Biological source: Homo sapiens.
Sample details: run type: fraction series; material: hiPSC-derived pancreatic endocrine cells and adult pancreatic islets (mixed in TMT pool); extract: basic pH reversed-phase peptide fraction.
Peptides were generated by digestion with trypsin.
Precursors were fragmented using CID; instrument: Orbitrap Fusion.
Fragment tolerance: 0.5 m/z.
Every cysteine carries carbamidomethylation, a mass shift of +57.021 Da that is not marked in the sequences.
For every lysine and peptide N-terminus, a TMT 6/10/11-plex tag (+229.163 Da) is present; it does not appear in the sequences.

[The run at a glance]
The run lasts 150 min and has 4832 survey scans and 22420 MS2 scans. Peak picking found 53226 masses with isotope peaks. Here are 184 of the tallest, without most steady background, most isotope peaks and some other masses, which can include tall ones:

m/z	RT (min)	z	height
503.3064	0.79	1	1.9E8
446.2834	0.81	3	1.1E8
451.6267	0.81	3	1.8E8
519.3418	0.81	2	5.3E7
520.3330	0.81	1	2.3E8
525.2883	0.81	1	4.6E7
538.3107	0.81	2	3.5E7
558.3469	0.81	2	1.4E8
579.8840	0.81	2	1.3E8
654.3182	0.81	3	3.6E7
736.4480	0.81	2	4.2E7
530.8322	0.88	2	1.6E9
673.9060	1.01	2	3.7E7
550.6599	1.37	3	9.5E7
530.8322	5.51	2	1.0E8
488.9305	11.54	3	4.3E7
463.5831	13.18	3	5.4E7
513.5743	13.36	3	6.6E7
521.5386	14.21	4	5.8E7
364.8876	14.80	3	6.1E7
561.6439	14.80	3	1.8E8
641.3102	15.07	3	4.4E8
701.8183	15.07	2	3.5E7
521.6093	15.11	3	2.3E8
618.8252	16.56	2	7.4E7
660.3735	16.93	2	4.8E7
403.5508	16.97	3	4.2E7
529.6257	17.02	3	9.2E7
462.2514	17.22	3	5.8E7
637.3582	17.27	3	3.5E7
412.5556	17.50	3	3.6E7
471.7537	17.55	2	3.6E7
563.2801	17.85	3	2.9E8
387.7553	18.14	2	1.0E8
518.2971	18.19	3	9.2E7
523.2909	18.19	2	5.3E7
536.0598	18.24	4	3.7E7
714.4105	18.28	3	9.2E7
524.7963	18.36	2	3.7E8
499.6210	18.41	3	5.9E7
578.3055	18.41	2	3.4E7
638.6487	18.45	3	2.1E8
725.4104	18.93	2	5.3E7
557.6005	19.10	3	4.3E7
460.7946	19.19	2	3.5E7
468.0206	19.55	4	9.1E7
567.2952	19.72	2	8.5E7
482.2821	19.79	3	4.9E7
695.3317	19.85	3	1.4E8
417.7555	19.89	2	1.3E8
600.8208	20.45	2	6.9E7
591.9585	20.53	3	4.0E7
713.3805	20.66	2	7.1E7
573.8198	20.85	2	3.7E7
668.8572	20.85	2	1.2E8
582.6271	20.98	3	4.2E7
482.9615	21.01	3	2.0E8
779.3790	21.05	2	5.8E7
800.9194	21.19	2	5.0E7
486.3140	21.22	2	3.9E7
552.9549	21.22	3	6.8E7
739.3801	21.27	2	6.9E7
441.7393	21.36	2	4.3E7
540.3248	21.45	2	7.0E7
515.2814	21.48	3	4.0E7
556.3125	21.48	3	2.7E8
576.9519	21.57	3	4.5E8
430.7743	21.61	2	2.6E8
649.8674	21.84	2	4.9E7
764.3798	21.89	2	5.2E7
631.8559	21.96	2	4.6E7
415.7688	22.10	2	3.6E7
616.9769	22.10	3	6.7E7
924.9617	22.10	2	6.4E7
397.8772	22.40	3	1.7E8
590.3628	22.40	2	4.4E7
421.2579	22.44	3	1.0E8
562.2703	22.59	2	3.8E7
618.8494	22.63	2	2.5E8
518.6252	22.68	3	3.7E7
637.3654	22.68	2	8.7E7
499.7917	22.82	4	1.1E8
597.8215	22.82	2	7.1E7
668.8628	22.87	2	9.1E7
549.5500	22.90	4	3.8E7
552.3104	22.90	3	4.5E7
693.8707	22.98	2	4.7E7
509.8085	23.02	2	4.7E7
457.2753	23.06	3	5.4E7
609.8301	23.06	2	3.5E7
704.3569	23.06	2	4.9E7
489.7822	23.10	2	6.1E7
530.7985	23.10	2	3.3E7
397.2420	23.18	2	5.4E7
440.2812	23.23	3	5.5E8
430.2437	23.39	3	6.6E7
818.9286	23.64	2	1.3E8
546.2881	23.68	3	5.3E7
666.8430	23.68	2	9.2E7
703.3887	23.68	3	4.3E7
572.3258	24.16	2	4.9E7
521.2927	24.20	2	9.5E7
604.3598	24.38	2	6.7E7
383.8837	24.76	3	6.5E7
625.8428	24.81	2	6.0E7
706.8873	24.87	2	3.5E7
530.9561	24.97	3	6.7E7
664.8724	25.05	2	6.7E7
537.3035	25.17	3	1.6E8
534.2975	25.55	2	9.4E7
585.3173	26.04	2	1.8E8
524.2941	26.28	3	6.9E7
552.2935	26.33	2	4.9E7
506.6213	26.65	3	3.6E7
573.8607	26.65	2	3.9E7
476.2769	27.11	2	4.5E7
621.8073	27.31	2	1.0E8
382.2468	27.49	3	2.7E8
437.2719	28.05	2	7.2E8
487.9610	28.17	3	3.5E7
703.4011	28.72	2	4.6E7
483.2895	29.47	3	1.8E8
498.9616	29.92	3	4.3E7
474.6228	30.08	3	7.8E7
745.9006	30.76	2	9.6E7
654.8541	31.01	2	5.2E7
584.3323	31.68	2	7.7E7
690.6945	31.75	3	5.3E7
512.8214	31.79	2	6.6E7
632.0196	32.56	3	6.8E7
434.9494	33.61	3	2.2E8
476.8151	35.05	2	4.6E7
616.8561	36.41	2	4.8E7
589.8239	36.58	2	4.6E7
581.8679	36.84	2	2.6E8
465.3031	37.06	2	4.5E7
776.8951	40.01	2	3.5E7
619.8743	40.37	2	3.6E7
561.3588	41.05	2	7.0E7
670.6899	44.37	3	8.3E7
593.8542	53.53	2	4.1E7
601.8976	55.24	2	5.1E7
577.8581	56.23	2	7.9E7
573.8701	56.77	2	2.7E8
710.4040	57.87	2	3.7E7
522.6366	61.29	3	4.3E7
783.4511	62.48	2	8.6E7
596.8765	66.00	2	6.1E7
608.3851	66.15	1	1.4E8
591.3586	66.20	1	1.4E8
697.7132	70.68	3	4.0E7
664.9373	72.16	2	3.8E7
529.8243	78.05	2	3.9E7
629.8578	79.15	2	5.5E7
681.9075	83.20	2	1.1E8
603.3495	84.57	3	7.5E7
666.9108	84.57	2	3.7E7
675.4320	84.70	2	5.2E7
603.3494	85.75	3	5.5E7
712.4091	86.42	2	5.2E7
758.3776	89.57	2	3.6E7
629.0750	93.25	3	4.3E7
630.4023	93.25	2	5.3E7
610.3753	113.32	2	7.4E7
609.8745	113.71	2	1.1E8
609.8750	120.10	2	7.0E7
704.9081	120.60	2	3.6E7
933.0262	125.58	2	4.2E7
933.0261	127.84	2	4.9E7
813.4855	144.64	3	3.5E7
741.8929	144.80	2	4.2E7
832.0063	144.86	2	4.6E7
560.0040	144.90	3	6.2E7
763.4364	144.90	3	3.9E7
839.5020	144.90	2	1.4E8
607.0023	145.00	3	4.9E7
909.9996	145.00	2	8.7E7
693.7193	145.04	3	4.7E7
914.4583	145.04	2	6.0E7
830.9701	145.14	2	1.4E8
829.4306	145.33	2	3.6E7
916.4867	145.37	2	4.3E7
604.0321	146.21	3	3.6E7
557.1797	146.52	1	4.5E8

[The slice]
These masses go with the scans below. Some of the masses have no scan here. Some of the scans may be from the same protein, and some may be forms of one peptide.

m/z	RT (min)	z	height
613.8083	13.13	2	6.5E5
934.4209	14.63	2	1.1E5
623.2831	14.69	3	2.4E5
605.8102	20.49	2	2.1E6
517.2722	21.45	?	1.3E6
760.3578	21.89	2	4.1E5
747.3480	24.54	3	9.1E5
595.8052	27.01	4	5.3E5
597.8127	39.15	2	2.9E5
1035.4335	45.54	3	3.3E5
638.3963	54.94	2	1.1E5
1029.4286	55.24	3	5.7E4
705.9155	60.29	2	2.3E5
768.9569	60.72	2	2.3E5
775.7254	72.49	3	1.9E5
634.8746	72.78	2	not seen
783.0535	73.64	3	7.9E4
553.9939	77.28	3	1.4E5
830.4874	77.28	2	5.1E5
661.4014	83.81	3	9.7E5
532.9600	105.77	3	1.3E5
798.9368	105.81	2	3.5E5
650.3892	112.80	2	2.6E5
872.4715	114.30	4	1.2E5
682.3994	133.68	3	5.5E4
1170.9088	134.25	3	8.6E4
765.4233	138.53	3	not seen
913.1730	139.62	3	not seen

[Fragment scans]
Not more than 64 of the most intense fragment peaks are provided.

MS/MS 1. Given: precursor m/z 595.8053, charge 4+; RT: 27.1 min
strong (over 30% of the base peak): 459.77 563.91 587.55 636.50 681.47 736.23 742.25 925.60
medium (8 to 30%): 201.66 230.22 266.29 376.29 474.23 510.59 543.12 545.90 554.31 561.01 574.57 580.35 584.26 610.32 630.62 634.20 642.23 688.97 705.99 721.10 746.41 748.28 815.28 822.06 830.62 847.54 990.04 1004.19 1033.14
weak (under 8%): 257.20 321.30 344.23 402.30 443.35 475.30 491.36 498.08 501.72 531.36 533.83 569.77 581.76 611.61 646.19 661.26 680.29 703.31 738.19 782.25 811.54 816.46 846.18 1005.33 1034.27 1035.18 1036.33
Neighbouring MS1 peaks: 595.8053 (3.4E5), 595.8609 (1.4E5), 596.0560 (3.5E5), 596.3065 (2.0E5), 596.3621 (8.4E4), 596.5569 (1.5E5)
Match: EDCSPADKPYIDEARR (confidence 99%)
Source protein: Carboxymethylenebutenolidase homolog (CMBL, Q96DG6)
Interpreted peaks: 201.66: y3++ | 266.29: y4++ | 402.30: y3 | 459.77: y9+++ | 474.23: b2 | 475.30: b2 13C | 510.59: y8++ | 634.20: b3 | 636.50: y14+++ | 646.19: y5 | 681.47: b8++ | 688.97: y9++ | 721.10: b4 | 736.23: b15+++ | 742.25: y6-NH3 | 746.41: y10++ | 811.54: b10++ | 830.62: y12++ | 925.60: b12++ | 990.04: b13++ | 1004.19: b7 | 1005.33: b7 13C

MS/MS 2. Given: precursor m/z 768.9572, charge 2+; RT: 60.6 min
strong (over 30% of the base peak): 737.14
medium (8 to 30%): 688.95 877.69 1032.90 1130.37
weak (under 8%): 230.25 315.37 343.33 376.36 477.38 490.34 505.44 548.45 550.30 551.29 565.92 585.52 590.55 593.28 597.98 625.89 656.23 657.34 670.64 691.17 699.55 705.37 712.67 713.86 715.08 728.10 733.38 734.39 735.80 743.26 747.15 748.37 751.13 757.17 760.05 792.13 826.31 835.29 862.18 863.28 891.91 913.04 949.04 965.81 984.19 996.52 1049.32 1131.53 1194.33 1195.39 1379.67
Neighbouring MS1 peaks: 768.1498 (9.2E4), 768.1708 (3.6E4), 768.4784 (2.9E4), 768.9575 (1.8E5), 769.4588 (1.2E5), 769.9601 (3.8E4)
Match: LPTTGM(+15.99)TITK (confidence 99%)
Source protein: Isoform 1 of Rho guanine nucleotide exchange factor 7 (ARHGEF7, Q14155-1) (or a close relative)
Interpreted peaks: 315.37: a1 | 343.33: b1 | 376.36: y1 | 477.38: y2 | 590.55: y3 | 597.98: y9++ | 760.05: prec-H2O++ | 877.69: y6-H2O

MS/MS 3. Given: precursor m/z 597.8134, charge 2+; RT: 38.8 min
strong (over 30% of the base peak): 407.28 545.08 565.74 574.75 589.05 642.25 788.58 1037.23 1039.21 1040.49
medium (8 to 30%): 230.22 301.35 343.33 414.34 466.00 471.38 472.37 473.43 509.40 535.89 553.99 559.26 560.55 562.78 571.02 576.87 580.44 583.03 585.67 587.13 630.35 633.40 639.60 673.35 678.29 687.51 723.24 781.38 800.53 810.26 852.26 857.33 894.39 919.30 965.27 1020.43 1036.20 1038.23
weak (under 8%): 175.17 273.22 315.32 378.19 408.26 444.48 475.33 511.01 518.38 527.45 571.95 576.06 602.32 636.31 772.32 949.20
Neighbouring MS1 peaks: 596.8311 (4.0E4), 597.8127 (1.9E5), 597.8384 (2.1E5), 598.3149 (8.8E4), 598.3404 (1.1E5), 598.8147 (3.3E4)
Match: AIGMADMTR (confidence 99%)
Source protein: Phosphatidate phosphatase LPIN1 (LPIN1, Q14693) (or a close relative)
Interpreted peaks: 175.17: y1 | 273.22: a1 | 301.35: b1 | 407.28: y3 | 408.26: y3 13C | 414.34: b2 | 471.38: b3 | 589.05: prec-H2O++ | 602.32: b4 | 673.35: b5 | 781.38: y7 | 788.58: b6 | 894.39: y8 | 919.30: b7 | 1020.43: b8

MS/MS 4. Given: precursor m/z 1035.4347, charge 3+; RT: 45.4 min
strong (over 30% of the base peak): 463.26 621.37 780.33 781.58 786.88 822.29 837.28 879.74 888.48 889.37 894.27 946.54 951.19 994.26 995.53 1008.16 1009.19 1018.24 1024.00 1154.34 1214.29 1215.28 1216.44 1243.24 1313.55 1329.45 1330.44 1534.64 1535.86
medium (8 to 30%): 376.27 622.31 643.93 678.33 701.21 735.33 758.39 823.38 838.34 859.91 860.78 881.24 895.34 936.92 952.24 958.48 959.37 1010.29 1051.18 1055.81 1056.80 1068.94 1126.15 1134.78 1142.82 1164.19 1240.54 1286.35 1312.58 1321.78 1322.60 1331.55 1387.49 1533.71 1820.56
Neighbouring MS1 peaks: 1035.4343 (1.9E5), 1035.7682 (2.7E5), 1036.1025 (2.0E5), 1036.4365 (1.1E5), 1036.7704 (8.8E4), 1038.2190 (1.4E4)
Match: GGGGYGGSGDGYN(+0.98)GFGNDGGYGGGGPGYSGGSR (confidence 90%)
Source protein: Heterogeneous nuclear ribonucleoprotein A1 (HNRNPA1, P09651)
Interpreted peaks: 376.27: y4 | 463.26: y5 | 621.37: b5 | 622.31: b5 13C | 678.33: b6 | 701.21: y16++ | 735.33: b7 | 780.33: y8 | 822.29: b8 | 823.38: b8 13C | 837.28: y9 | 838.34: y9 13C | 859.91: y19++ | 888.48: y20++ | 894.27: y10 | 895.34: y10 13C | 936.92: y21-H2O++ | 951.19: y11 | 958.48: b20-H2O++ | 994.26: b10 | 1008.16: y12 | 1051.18: b11 | 1055.81: y23++ | 1134.78: b24++ | 1214.29: b12 or y27++ | 1312.58: b28-H2O++ or b13-NH3 | 1321.78: b28++ | 1329.45: b13 | 1330.44: b13 13C | 1533.71: b15

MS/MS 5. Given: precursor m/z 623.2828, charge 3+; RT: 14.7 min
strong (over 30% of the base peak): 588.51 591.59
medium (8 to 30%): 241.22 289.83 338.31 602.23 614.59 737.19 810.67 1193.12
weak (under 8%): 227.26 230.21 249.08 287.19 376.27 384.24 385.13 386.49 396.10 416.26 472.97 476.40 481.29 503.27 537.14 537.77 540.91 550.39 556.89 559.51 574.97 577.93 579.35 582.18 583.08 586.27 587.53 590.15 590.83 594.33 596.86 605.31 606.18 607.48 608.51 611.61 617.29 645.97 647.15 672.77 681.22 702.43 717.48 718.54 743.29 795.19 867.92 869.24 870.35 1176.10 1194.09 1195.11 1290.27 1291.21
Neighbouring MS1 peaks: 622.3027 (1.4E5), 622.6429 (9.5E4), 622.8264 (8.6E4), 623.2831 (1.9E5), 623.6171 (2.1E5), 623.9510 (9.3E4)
Match: GPPPPPGDENREM(+15.99)DD (confidence 99%)
Source protein: Splicing factor 3B subunit 2 (SF3B2, Q13435)
Interpreted peaks: 241.22: b3++ | 287.19: b1 | 289.83: b4++ | 338.31: b5++ | 384.24: b2 | 385.13: b2 13C | 588.51: y10-H2O++ or y10-NH3++ | 617.29: prec-H2O+++ | 737.19: b12++ | 810.67: b13++ | 867.92: b14++ | 1193.12: y10 | 1194.09: y10 13C | 1290.27: y11 | 1291.21: y11 13C

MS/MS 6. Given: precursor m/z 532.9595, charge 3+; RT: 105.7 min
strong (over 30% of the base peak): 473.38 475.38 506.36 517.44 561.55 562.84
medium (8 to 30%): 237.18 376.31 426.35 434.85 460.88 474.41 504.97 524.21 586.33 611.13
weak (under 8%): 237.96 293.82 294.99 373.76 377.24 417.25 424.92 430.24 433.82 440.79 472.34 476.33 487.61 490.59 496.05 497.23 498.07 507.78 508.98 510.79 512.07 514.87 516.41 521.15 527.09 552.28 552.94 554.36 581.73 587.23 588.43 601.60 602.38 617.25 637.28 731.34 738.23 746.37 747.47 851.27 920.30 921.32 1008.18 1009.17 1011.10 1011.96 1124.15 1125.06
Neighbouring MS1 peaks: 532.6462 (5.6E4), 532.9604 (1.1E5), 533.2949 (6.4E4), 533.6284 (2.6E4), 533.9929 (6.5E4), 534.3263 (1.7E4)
Match: FCSNLCLPK (confidence 99%)
Source protein: Transcription initiation factor IIB (GTF2B, Q00403)
Interpreted peaks: 237.18: y2++ | 373.76: y4++ | 376.31: y1 | 426.35: b5++ | 473.38: y2 | 474.41: y2 13C | 506.36: b6++ | 562.84: b7++ | 586.33: y3 | 587.23: y3 13C | 611.13: y8++ or b8++ | 738.23: b4 | 746.37: y4 | 747.47: y4 13C | 851.27: b5

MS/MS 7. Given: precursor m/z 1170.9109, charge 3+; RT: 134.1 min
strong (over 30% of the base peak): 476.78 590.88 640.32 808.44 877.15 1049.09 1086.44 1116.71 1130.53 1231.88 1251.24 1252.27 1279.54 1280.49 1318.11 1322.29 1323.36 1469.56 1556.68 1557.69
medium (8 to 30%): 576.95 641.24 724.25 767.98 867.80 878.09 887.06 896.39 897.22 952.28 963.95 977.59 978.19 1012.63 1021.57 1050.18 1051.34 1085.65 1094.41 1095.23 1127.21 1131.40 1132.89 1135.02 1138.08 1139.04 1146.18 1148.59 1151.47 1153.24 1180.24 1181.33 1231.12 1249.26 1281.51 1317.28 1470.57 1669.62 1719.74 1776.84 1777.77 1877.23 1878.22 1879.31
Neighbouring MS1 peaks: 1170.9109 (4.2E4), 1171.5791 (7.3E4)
Match: KYSDVEVPASVTGYSFASDGDSGTCSPLR (confidence 99%)
Source protein: Alpha-adducin (ADD1, P35611)
Interpreted peaks: 476.78: b4++ | 590.88: b6++ | 640.32: b7++ | 724.25: b9++ | 767.98: b10++ | 867.80: b12++ | 877.15: y8 | 878.09: y8 13C | 896.39: b13++ | 952.28: b4 | 978.19: b14++ | 1021.57: b15++ | 1049.09: y10 | 1050.18: y10 13C | 1116.71: y22++ | 1130.53: b17++ | 1146.18: y11-H2O | 1180.24: b6 | 1231.88: b19++ | 1251.24: y12 | 1252.27: y12 13C | 1279.54: b7 | 1280.49: b7 13C | 1318.11: b21++ | 1322.29: y13 | 1323.36: y13 13C | 1469.56: y14 | 1470.57: y14 13C

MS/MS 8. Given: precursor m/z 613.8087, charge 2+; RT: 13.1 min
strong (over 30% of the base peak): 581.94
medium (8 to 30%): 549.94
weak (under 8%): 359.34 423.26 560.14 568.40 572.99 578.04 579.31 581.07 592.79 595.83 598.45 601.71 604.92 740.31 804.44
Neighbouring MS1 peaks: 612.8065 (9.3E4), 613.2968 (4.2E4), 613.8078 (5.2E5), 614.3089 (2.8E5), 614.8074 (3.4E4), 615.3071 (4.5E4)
Match: AIGM(+15.99)ADM(+15.99)TR (confidence 60%) / other (confidence 40%)
Source protein: Phosphatidate phosphatase LPIN1 (LPIN1, Q14693) (or a close relative), if the peptide is right
Interpreted peaks: 423.26: y3 | 604.92: prec-H2O++ | 804.44: b6

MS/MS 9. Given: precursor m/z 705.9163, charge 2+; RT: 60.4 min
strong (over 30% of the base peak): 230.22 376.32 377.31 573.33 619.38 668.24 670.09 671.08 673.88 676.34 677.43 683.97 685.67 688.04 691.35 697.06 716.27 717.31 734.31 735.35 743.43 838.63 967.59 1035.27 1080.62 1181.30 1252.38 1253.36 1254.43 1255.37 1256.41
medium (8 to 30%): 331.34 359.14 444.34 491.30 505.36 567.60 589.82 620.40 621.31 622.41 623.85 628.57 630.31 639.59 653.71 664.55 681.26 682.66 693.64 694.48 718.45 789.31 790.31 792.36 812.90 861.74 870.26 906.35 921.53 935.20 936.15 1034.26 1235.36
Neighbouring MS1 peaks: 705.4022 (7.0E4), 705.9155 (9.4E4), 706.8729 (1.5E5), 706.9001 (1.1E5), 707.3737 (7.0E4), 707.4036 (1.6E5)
Match: TIEGIYEK (confidence 99%)
Source protein: Gamma-tubulin complex component 5 (TUBGCP5, Q96RT8)
Interpreted peaks: 331.34: b1 | 376.32: y1 | 444.34: b2 | 505.36: y2 | 573.33: b3 | 630.31: b4 | 668.24: y3 | 697.06: prec-H2O++ | 743.43: b5 | 838.63: y5 | 906.35: b6 | 967.59: y6 | 1080.62: y7

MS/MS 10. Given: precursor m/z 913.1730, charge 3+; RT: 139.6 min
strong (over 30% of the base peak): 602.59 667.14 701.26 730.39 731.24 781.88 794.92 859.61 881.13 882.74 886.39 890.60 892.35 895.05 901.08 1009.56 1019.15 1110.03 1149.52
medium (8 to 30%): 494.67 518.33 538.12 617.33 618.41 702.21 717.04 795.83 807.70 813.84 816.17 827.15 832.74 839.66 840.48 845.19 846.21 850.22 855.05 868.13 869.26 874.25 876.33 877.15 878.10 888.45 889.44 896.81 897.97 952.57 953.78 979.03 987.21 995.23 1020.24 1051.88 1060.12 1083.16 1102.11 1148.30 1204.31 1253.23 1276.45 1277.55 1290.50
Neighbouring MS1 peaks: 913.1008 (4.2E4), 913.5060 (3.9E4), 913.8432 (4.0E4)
Match: KSSLLSEEQQETSTLVETIR at M+1 (confidence 99%)
Source protein: DENN domain-containing protein 4C (DENND4C, Q5VZ89)
Interpreted peaks: 602.59: b7++ | 730.39: y6 | 794.92: b10++ | 859.61: b11++ | 874.25: b4 | 987.21: b5 | 1019.15: y9 | 1020.24: y9 13C | 1110.03: b16++ | 1148.30: y10 | 1276.45: y11 | 1277.55: y11 13C

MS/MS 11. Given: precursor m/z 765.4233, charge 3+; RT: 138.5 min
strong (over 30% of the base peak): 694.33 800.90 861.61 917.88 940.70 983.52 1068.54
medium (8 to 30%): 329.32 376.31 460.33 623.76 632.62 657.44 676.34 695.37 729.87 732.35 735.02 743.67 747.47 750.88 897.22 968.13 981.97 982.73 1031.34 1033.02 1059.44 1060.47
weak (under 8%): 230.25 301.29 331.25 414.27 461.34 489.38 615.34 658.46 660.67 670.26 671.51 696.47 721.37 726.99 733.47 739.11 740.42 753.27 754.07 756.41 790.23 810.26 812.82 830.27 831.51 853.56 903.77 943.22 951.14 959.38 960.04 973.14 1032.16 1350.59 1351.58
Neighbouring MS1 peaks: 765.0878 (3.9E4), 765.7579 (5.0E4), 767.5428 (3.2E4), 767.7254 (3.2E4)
Match: unknown

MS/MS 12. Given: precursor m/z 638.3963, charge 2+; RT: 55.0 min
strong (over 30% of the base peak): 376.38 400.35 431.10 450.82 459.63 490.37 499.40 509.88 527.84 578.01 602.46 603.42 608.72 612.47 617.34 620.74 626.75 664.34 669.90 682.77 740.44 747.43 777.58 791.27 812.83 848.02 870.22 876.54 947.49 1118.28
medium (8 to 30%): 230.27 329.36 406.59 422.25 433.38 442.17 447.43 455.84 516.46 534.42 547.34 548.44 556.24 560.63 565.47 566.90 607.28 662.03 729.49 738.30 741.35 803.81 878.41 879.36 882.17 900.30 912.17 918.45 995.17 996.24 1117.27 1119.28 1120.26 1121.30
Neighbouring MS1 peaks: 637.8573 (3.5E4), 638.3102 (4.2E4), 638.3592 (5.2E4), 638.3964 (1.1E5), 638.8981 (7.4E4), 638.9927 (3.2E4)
Match: VAVLGCAK (confidence 99%)
Source protein: AP-4 complex subunit beta-1 (AP4B1, Q9Y6B7)
Interpreted peaks: 329.36: b1 | 376.38: y1 | 400.35: b2 | 447.43: y2 | 499.40: b3 | 607.28: y3 | 612.47: b4 | 664.34: y4 | 777.58: y5 | 876.54: y6 | 947.49: y7

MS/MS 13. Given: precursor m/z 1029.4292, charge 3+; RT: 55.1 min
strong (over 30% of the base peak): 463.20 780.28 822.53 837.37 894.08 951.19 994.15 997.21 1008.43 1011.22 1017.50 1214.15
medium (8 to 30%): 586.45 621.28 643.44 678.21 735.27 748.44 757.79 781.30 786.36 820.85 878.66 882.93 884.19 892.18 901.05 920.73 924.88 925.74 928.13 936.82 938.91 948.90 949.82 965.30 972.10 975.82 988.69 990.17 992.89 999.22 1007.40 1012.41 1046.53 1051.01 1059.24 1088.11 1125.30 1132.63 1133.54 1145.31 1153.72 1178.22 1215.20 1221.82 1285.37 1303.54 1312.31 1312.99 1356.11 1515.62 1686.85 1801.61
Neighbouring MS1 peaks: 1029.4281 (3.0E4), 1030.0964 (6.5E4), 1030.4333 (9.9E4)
Against scan 4, the neutral mass is about 18.02 Da lighter. Shared peaks include scan 4's b8, b10, y5, y8, y9, y10, y11 and y12. Moved by the same mass, divided by the ion's charge: scan 4's b15 to 1515.62, b24++ to 1125.30, b28++ to 1312.99.
Match: GGGGYGGSGDGYN(-17.03)GFGNDGGYGGGGPGYSGGSR (confidence 65%) / GGGGYGGSGDGYNGFGN(-17.03)DGGYGGGGPGYSGGSR (confidence 5%) / other (confidence 30%)
The peaks do not settle the modification site.
Source protein: Heterogeneous nuclear ribonucleoprotein A1 (HNRNPA1, P09651), if the peptide is right
Interpreted peaks (top candidate): 463.20: y5 | 586.45: y13++ | 621.28: b5 | 643.44: y15++ | 678.21: b6 | 735.27: b7 | 757.79: y17++ | 780.28: y8 | 781.30: y8 13C | 786.36: y18++ | 822.53: b8 | 837.37: y9 | 894.08: y10 | 936.82: y21++ | 951.19: y11 | 994.15: b10 | 1008.43: y12 | 1088.11: b23-H2O++ | 1125.30: b24++ | 1285.37: y15 | 1303.54: b28-H2O++ | 1312.99: b28++ | 1356.11: b29++ | 1515.62: b15 | 1801.61: b18

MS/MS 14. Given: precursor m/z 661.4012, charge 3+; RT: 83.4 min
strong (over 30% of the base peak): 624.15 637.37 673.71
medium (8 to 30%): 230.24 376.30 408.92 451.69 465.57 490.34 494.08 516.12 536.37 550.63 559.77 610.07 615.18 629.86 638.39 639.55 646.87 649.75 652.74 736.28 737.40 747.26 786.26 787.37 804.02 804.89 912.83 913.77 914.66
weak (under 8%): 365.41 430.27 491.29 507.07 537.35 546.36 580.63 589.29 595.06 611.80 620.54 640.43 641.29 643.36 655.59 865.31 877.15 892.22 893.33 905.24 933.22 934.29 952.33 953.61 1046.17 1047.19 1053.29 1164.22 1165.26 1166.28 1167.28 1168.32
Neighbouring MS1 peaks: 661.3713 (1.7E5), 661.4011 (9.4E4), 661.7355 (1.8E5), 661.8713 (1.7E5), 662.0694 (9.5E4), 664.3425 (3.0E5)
Match: KAASITSEVFNK (confidence 99%)
Source protein: FACT complex subunit SPT16 (SUPT16H, Q9Y5B9)
Interpreted peaks: 365.41: b3++ | 376.30: y1 | 408.92: b4++ | 465.57: b5++ | 490.34: y2 | 491.29: y2 13C | 516.12: b6++ | 550.63: b7-H2O++ | 559.77: b7++ | 624.15: b8++ | 637.37: y3 | 638.39: y3 13C | 655.59: prec-H2O+++ | 673.71: b9++ | 736.28: y4 | 737.40: y4 13C | 747.26: b10++ | 804.02: b11++ | 865.31: y5

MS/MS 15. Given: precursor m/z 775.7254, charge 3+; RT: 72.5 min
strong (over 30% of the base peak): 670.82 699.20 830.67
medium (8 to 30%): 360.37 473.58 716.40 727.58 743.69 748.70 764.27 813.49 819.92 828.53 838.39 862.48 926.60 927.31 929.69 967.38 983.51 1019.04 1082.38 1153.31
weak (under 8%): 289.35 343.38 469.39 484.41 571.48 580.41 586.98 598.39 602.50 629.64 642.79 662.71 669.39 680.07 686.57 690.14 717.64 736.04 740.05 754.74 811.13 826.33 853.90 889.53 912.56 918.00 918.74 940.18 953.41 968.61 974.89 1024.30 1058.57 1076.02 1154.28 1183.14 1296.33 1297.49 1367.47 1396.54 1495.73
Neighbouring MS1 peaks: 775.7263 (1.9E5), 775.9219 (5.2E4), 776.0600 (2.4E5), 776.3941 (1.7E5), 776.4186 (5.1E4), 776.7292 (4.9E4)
Match: INNVPAEGENEVNNELANR (confidence 99%)
Source protein: CYFIP-related Rac1 interactor B (CYRIB, Q9NUQ9)
Interpreted peaks: 289.35: y2 | 360.37: y3 | 473.58: y4 | 571.48: b3 | 586.98: y10++ | 602.50: y5 | 670.82: b4 or y12-H2O++ | 680.07: y12++ | 690.14: b11-H2O++ | 699.20: b11++ | 716.40: y6 | 748.70: b12++ | 813.49: y7-NH3 | 828.53: y15++ | 830.67: y7 | 862.48: b14++ | 912.56: y8-NH3 | 927.31: b15++ | 929.69: y8 | 1019.04: b17++ | 1058.57: y9 | 1495.73: b12

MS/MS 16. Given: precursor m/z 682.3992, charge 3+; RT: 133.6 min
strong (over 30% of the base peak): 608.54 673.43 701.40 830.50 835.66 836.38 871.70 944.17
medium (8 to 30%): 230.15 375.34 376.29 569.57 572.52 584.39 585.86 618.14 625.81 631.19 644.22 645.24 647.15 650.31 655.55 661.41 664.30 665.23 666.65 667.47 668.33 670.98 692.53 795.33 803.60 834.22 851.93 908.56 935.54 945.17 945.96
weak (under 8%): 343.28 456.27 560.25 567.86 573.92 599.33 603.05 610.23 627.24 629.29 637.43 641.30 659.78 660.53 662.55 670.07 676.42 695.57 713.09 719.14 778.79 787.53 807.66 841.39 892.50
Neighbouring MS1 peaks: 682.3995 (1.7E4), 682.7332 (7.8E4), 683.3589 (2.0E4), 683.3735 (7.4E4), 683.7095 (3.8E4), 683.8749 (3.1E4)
Match: LLQMDLTKPGDISR (confidence 99%)
Source protein: 11-beta-hydroxysteroid dehydrogenase type 2 (HSD11B2, P80365)
Interpreted peaks: 343.28: b1 | 375.34: y3 | 456.27: b2 | 584.39: b3 | 608.54: y9++ | 627.24: y6-NH3 | 644.22: y6 | 645.24: y6 13C | 692.53: b8-H2O++ | 701.40: b8++ | 795.33: y12++ | 830.50: b5 | 836.38: b11++ | 851.93: y13++ | 892.50: b12++

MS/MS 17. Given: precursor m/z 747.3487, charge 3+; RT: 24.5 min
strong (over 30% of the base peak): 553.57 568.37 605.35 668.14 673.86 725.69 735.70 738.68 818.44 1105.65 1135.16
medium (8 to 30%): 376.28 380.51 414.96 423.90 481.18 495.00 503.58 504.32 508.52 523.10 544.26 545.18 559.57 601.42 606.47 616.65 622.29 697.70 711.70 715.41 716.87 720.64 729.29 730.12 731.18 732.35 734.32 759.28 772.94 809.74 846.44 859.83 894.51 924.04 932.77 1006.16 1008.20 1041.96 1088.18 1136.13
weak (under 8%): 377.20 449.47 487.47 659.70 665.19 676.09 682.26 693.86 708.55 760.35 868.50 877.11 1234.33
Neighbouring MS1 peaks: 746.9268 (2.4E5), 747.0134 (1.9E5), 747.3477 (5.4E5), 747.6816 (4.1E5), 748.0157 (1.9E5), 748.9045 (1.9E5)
Match: FMNHSCEPNCETQK (confidence 99%)
Source protein: Histone-lysine N-methyltransferase SETD2 (SETD2, Q9BYW2)
Interpreted peaks: 376.28: y1 | 380.51: b4++ | 423.90: b5++ | 504.32: y2 | 553.57: y7++ | 568.37: b7++ | 605.35: y3 | 606.47: y3 13C | 616.65: b8++ | 622.29: b3 | 673.86: b9++ | 697.70: y9++ | 734.32: y4 | 759.28: b4 | 760.35: b4 13C | 818.44: b11++ | 846.44: b5 | 859.83: b12-H2O++ | 894.51: y5 | 932.77: b13++ or y13++ | 1105.65: y7 | 1234.33: y8

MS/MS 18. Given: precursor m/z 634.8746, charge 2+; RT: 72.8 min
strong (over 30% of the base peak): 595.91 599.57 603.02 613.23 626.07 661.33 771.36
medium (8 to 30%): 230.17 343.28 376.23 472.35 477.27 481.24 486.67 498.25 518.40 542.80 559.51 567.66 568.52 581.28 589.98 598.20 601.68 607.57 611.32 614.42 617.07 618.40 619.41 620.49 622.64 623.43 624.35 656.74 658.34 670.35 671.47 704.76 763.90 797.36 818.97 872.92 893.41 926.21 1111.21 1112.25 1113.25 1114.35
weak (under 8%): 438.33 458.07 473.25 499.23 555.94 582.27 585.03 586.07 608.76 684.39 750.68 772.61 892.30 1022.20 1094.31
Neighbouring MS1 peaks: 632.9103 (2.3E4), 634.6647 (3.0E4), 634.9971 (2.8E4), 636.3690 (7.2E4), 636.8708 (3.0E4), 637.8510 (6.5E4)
Match: LESVLPPER (confidence 99%)
Source protein: Mitochondrial inner membrane protease subunit 2 (IMMP2L, Q96T52)
Interpreted peaks: 343.28: b1 | 472.35: b2 | 498.25: y4 | 499.23: y4 13C | 611.32: y5 | 626.07: prec-H2O++ | 658.34: b4 | 771.36: b5 | 797.36: y7

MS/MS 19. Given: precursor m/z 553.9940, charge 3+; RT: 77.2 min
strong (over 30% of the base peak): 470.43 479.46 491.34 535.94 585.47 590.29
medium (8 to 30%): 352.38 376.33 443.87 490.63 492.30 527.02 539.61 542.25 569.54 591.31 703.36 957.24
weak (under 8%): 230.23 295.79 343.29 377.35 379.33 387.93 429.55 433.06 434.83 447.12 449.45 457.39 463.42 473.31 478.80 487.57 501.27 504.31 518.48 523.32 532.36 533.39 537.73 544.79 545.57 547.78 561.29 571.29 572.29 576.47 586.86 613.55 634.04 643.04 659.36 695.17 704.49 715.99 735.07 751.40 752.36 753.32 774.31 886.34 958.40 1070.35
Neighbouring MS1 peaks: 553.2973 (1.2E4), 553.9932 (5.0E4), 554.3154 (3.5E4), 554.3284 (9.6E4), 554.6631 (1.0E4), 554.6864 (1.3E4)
Match: LVDNNTALVDK (confidence 99%)
Source protein: Microtubule-associated tumor suppressor 1 (MTUS1, Q9ULD2)
Interpreted peaks: 343.29: b1 | 352.38: y4++ | 376.33: y1 | 377.35: y1 13C | 387.93: y5++ | 443.87: b6++ | 470.43: b7-H2O++ | 473.31: y2-H2O | 479.46: b7++ | 491.34: y2 | 492.30: y2 13C | 527.02: b8-H2O++ | 535.94: b8++ | 572.29: y3-H2O | 585.47: b9++ | 590.29: y3 | 591.31: y3 13C | 659.36: y10++ | 703.36: y4 | 704.49: y4 13C | 774.31: y5 | 886.34: b6 | 957.24: b7 | 958.40: b7 13C

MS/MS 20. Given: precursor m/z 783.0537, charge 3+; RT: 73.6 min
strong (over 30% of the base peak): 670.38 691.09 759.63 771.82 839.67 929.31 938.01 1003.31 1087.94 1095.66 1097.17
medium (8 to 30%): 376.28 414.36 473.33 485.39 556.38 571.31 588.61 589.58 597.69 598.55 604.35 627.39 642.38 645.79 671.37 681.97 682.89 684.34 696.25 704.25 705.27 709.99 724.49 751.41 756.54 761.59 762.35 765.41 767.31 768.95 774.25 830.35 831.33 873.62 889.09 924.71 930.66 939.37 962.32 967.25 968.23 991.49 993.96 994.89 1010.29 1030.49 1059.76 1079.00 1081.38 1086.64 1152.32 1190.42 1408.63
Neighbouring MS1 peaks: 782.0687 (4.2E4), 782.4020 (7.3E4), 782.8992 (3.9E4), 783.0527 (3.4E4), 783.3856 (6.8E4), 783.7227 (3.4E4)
Relative to scan 15, this peptide measures about 21.98 Da heavier. The peaks in common include that scan's b3, y4, y7 and y8. Shifted by that mass, divided by the ion's charge: that scan's b11++ to 709.99, b12++ to 759.63, b14++ to 873.62, b15++ to 938.01, y10++ to 597.69.
Match: INNVPAEGENEVNNELANR plus a sodium ion in place of a proton (+21.982 Da), site not determined (confidence 90%)
Source protein: CYFIP-related Rac1 interactor B (CYRIB, Q9NUQ9)
Interpreted peaks: 473.33: y4 | 571.31: b3 | 597.69: y10++ | 670.38: b4 | 671.37: b4 13C | 691.09: y12++ | 709.99: b11++ | 759.63: b12++ | 767.31: b5 | 830.35: y7 | 839.67: y15++ | 873.62: b14++ | 889.09: y16++ | 929.31: y8 | 938.01: b15++ | 1003.31: y18++

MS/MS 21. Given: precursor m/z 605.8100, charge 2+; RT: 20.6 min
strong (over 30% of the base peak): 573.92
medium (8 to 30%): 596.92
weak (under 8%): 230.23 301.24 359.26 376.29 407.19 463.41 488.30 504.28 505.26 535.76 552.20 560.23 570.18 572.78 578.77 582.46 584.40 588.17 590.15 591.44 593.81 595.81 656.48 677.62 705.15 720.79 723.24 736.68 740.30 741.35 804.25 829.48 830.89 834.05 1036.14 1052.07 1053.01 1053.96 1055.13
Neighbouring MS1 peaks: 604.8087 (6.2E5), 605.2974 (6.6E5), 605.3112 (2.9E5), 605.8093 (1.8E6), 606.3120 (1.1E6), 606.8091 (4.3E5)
Match: AIGM(+15.99)ADMTR (confidence 90%)
Source protein: Phosphatidate phosphatase LPIN1 (LPIN1, Q14693) (or a close relative)
Interpreted peaks: 407.19: y3 | 504.28: y4-H2O | 596.92: prec-H2O++ | 723.24: y6-NH3 | 740.30: y6 | 741.35: y6 13C | 804.25: b6

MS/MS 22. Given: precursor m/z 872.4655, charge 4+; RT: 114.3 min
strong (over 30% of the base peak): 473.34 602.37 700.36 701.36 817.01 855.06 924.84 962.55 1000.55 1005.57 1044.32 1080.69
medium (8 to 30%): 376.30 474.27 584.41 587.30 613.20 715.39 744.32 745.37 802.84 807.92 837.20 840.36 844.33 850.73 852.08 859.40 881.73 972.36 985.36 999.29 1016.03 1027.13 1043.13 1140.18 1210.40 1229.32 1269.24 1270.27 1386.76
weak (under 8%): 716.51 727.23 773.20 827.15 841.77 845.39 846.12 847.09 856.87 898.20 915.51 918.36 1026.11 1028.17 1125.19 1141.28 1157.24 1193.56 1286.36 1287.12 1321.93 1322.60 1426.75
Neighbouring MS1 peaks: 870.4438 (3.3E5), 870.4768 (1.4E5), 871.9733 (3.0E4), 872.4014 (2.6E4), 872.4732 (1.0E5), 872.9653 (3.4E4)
Match: VDSETNIEASKLPTSEPEADAEIEPK (confidence 90%)
Source protein: Histone-lysine N-methyltransferase SETD2 (SETD2, Q9BYW2)
Interpreted peaks: 376.30: y1 | 473.34: y2 | 474.27: y2 13C | 584.41: y3-H2O | 602.37: y3 | 715.39: y4 | 716.51: y4 13C | 817.01: b11++ | 844.33: y5 | 845.39: y5 13C | 915.51: y6 | 972.36: b14++ | 1016.03: b15++ | 1080.69: b16++ | 1193.56: b18++ | 1229.32: b19++ | 1386.76: b22++

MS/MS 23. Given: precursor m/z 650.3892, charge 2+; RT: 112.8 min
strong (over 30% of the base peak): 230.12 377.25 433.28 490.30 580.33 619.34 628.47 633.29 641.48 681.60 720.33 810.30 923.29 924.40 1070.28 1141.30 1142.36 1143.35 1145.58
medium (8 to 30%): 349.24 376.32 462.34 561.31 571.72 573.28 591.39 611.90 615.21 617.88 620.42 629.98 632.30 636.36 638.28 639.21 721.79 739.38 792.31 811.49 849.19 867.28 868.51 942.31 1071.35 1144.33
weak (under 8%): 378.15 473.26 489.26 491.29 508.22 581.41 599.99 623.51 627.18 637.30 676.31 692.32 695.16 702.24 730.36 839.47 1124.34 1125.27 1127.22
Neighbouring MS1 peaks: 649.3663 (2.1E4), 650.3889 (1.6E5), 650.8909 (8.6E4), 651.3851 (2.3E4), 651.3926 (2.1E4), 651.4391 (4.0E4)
Match: FLETFGK (confidence 99%)
Source protein: Isoform IFT80-L of Intraflagellar transport protein 80 homolog (IFT80, Q9P2H3-3) (or a close relative)
Interpreted peaks: 349.24: a1 | 376.32: y1 | 377.25: b1 | 378.15: b1 13C | 433.28: y2 | 462.34: a2 | 473.26: b2-NH3 | 490.30: b2 | 491.29: b2 13C | 580.33: y3 | 581.41: y3 13C | 591.39: a3 | 619.34: b3 | 620.42: b3 13C | 641.48: prec-H2O++ | 681.60: y4 | 692.32: a4 | 702.24: b4-H2O | 720.33: b4 | 810.30: y5 | 811.49: y5 13C | 839.47: a5 | 867.28: b5 | 923.29: y6

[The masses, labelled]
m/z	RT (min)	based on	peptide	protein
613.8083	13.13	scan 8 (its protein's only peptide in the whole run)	AIGM(+15.99)ADM(+15.99)TR (uncertain)	LPIN1 (or a close relative), if the peptide is right (rests on one peptide)
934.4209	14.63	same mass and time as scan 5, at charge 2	GPPPPPGDENREM(+15.99)DD	SF3B2
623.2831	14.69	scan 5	GPPPPPGDENREM(+15.99)DD	SF3B2
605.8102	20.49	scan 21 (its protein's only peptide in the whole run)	AIGM(+15.99)ADMTR	LPIN1 (or a close relative) (rests on one peptide)
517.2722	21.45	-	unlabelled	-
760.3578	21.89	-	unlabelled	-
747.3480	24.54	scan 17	FMNHSCEPNCETQK	SETD2
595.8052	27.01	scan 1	EDCSPADKPYIDEARR	CMBL
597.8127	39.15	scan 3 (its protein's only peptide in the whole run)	AIGMADMTR	LPIN1 (or a close relative) (rests on one peptide)
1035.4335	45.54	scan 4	GGGGYGGSGDGYN(+0.98)GFGNDGGYGGGGPGYSGGSR	HNRNPA1
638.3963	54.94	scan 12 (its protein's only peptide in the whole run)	VAVLGCAK	AP4B1 (rests on one peptide)
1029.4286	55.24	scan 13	GGGGYGGSGDGYN(-17.03)GFGNDGGYGGGGPGYSGGSR (uncertain)	HNRNPA1, if the peptide is right
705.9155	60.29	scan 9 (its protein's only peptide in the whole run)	TIEGIYEK	TUBGCP5 (rests on one peptide)
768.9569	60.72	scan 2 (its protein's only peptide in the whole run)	LPTTGM(+15.99)TITK	ARHGEF7 (or a close relative) (rests on one peptide)
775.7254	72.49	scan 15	INNVPAEGENEVNNELANR	CYRIB
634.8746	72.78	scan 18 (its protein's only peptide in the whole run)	LESVLPPER	IMMP2L (rests on one peptide)
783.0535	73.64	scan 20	INNVPAEGENEVNNELANR and a sodium ion in place of a proton (+21.982 Da), position not fixed by the fragments	CYRIB
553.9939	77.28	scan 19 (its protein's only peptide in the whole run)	LVDNNTALVDK	MTUS1 (rests on one peptide)
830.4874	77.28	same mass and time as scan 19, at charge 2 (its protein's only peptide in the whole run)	LVDNNTALVDK	MTUS1 (rests on one peptide)
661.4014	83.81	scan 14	KAASITSEVFNK	SUPT16H
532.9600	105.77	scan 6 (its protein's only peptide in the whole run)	FCSNLCLPK	GTF2B (rests on one peptide)
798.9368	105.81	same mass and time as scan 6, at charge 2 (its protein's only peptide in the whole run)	FCSNLCLPK	GTF2B (rests on one peptide)
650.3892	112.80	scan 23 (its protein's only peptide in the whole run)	FLETFGK	IFT80 (or a close relative) (rests on one peptide)
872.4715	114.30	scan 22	VDSETNIEASKLPTSEPEADAEIEPK	SETD2
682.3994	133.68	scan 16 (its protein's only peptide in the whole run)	LLQMDLTKPGDISR	HSD11B2 (rests on one peptide)
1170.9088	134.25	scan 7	KYSDVEVPASVTGYSFASDGDSGTCSPLR	ADD1
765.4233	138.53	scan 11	unlabelled	-
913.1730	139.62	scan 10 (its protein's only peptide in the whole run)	KSSLLSEEQQETSTLVETIR at M+1	DENND4C (rests on one peptide)

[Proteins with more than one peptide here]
- Scans 17 and 22: 2 peptides of Histone-lysine N-methyltransferase SETD2 (SETD2, Q9BYW2). These scans cover residues 1626-1639 and 1938-1963 of its 2564 residues.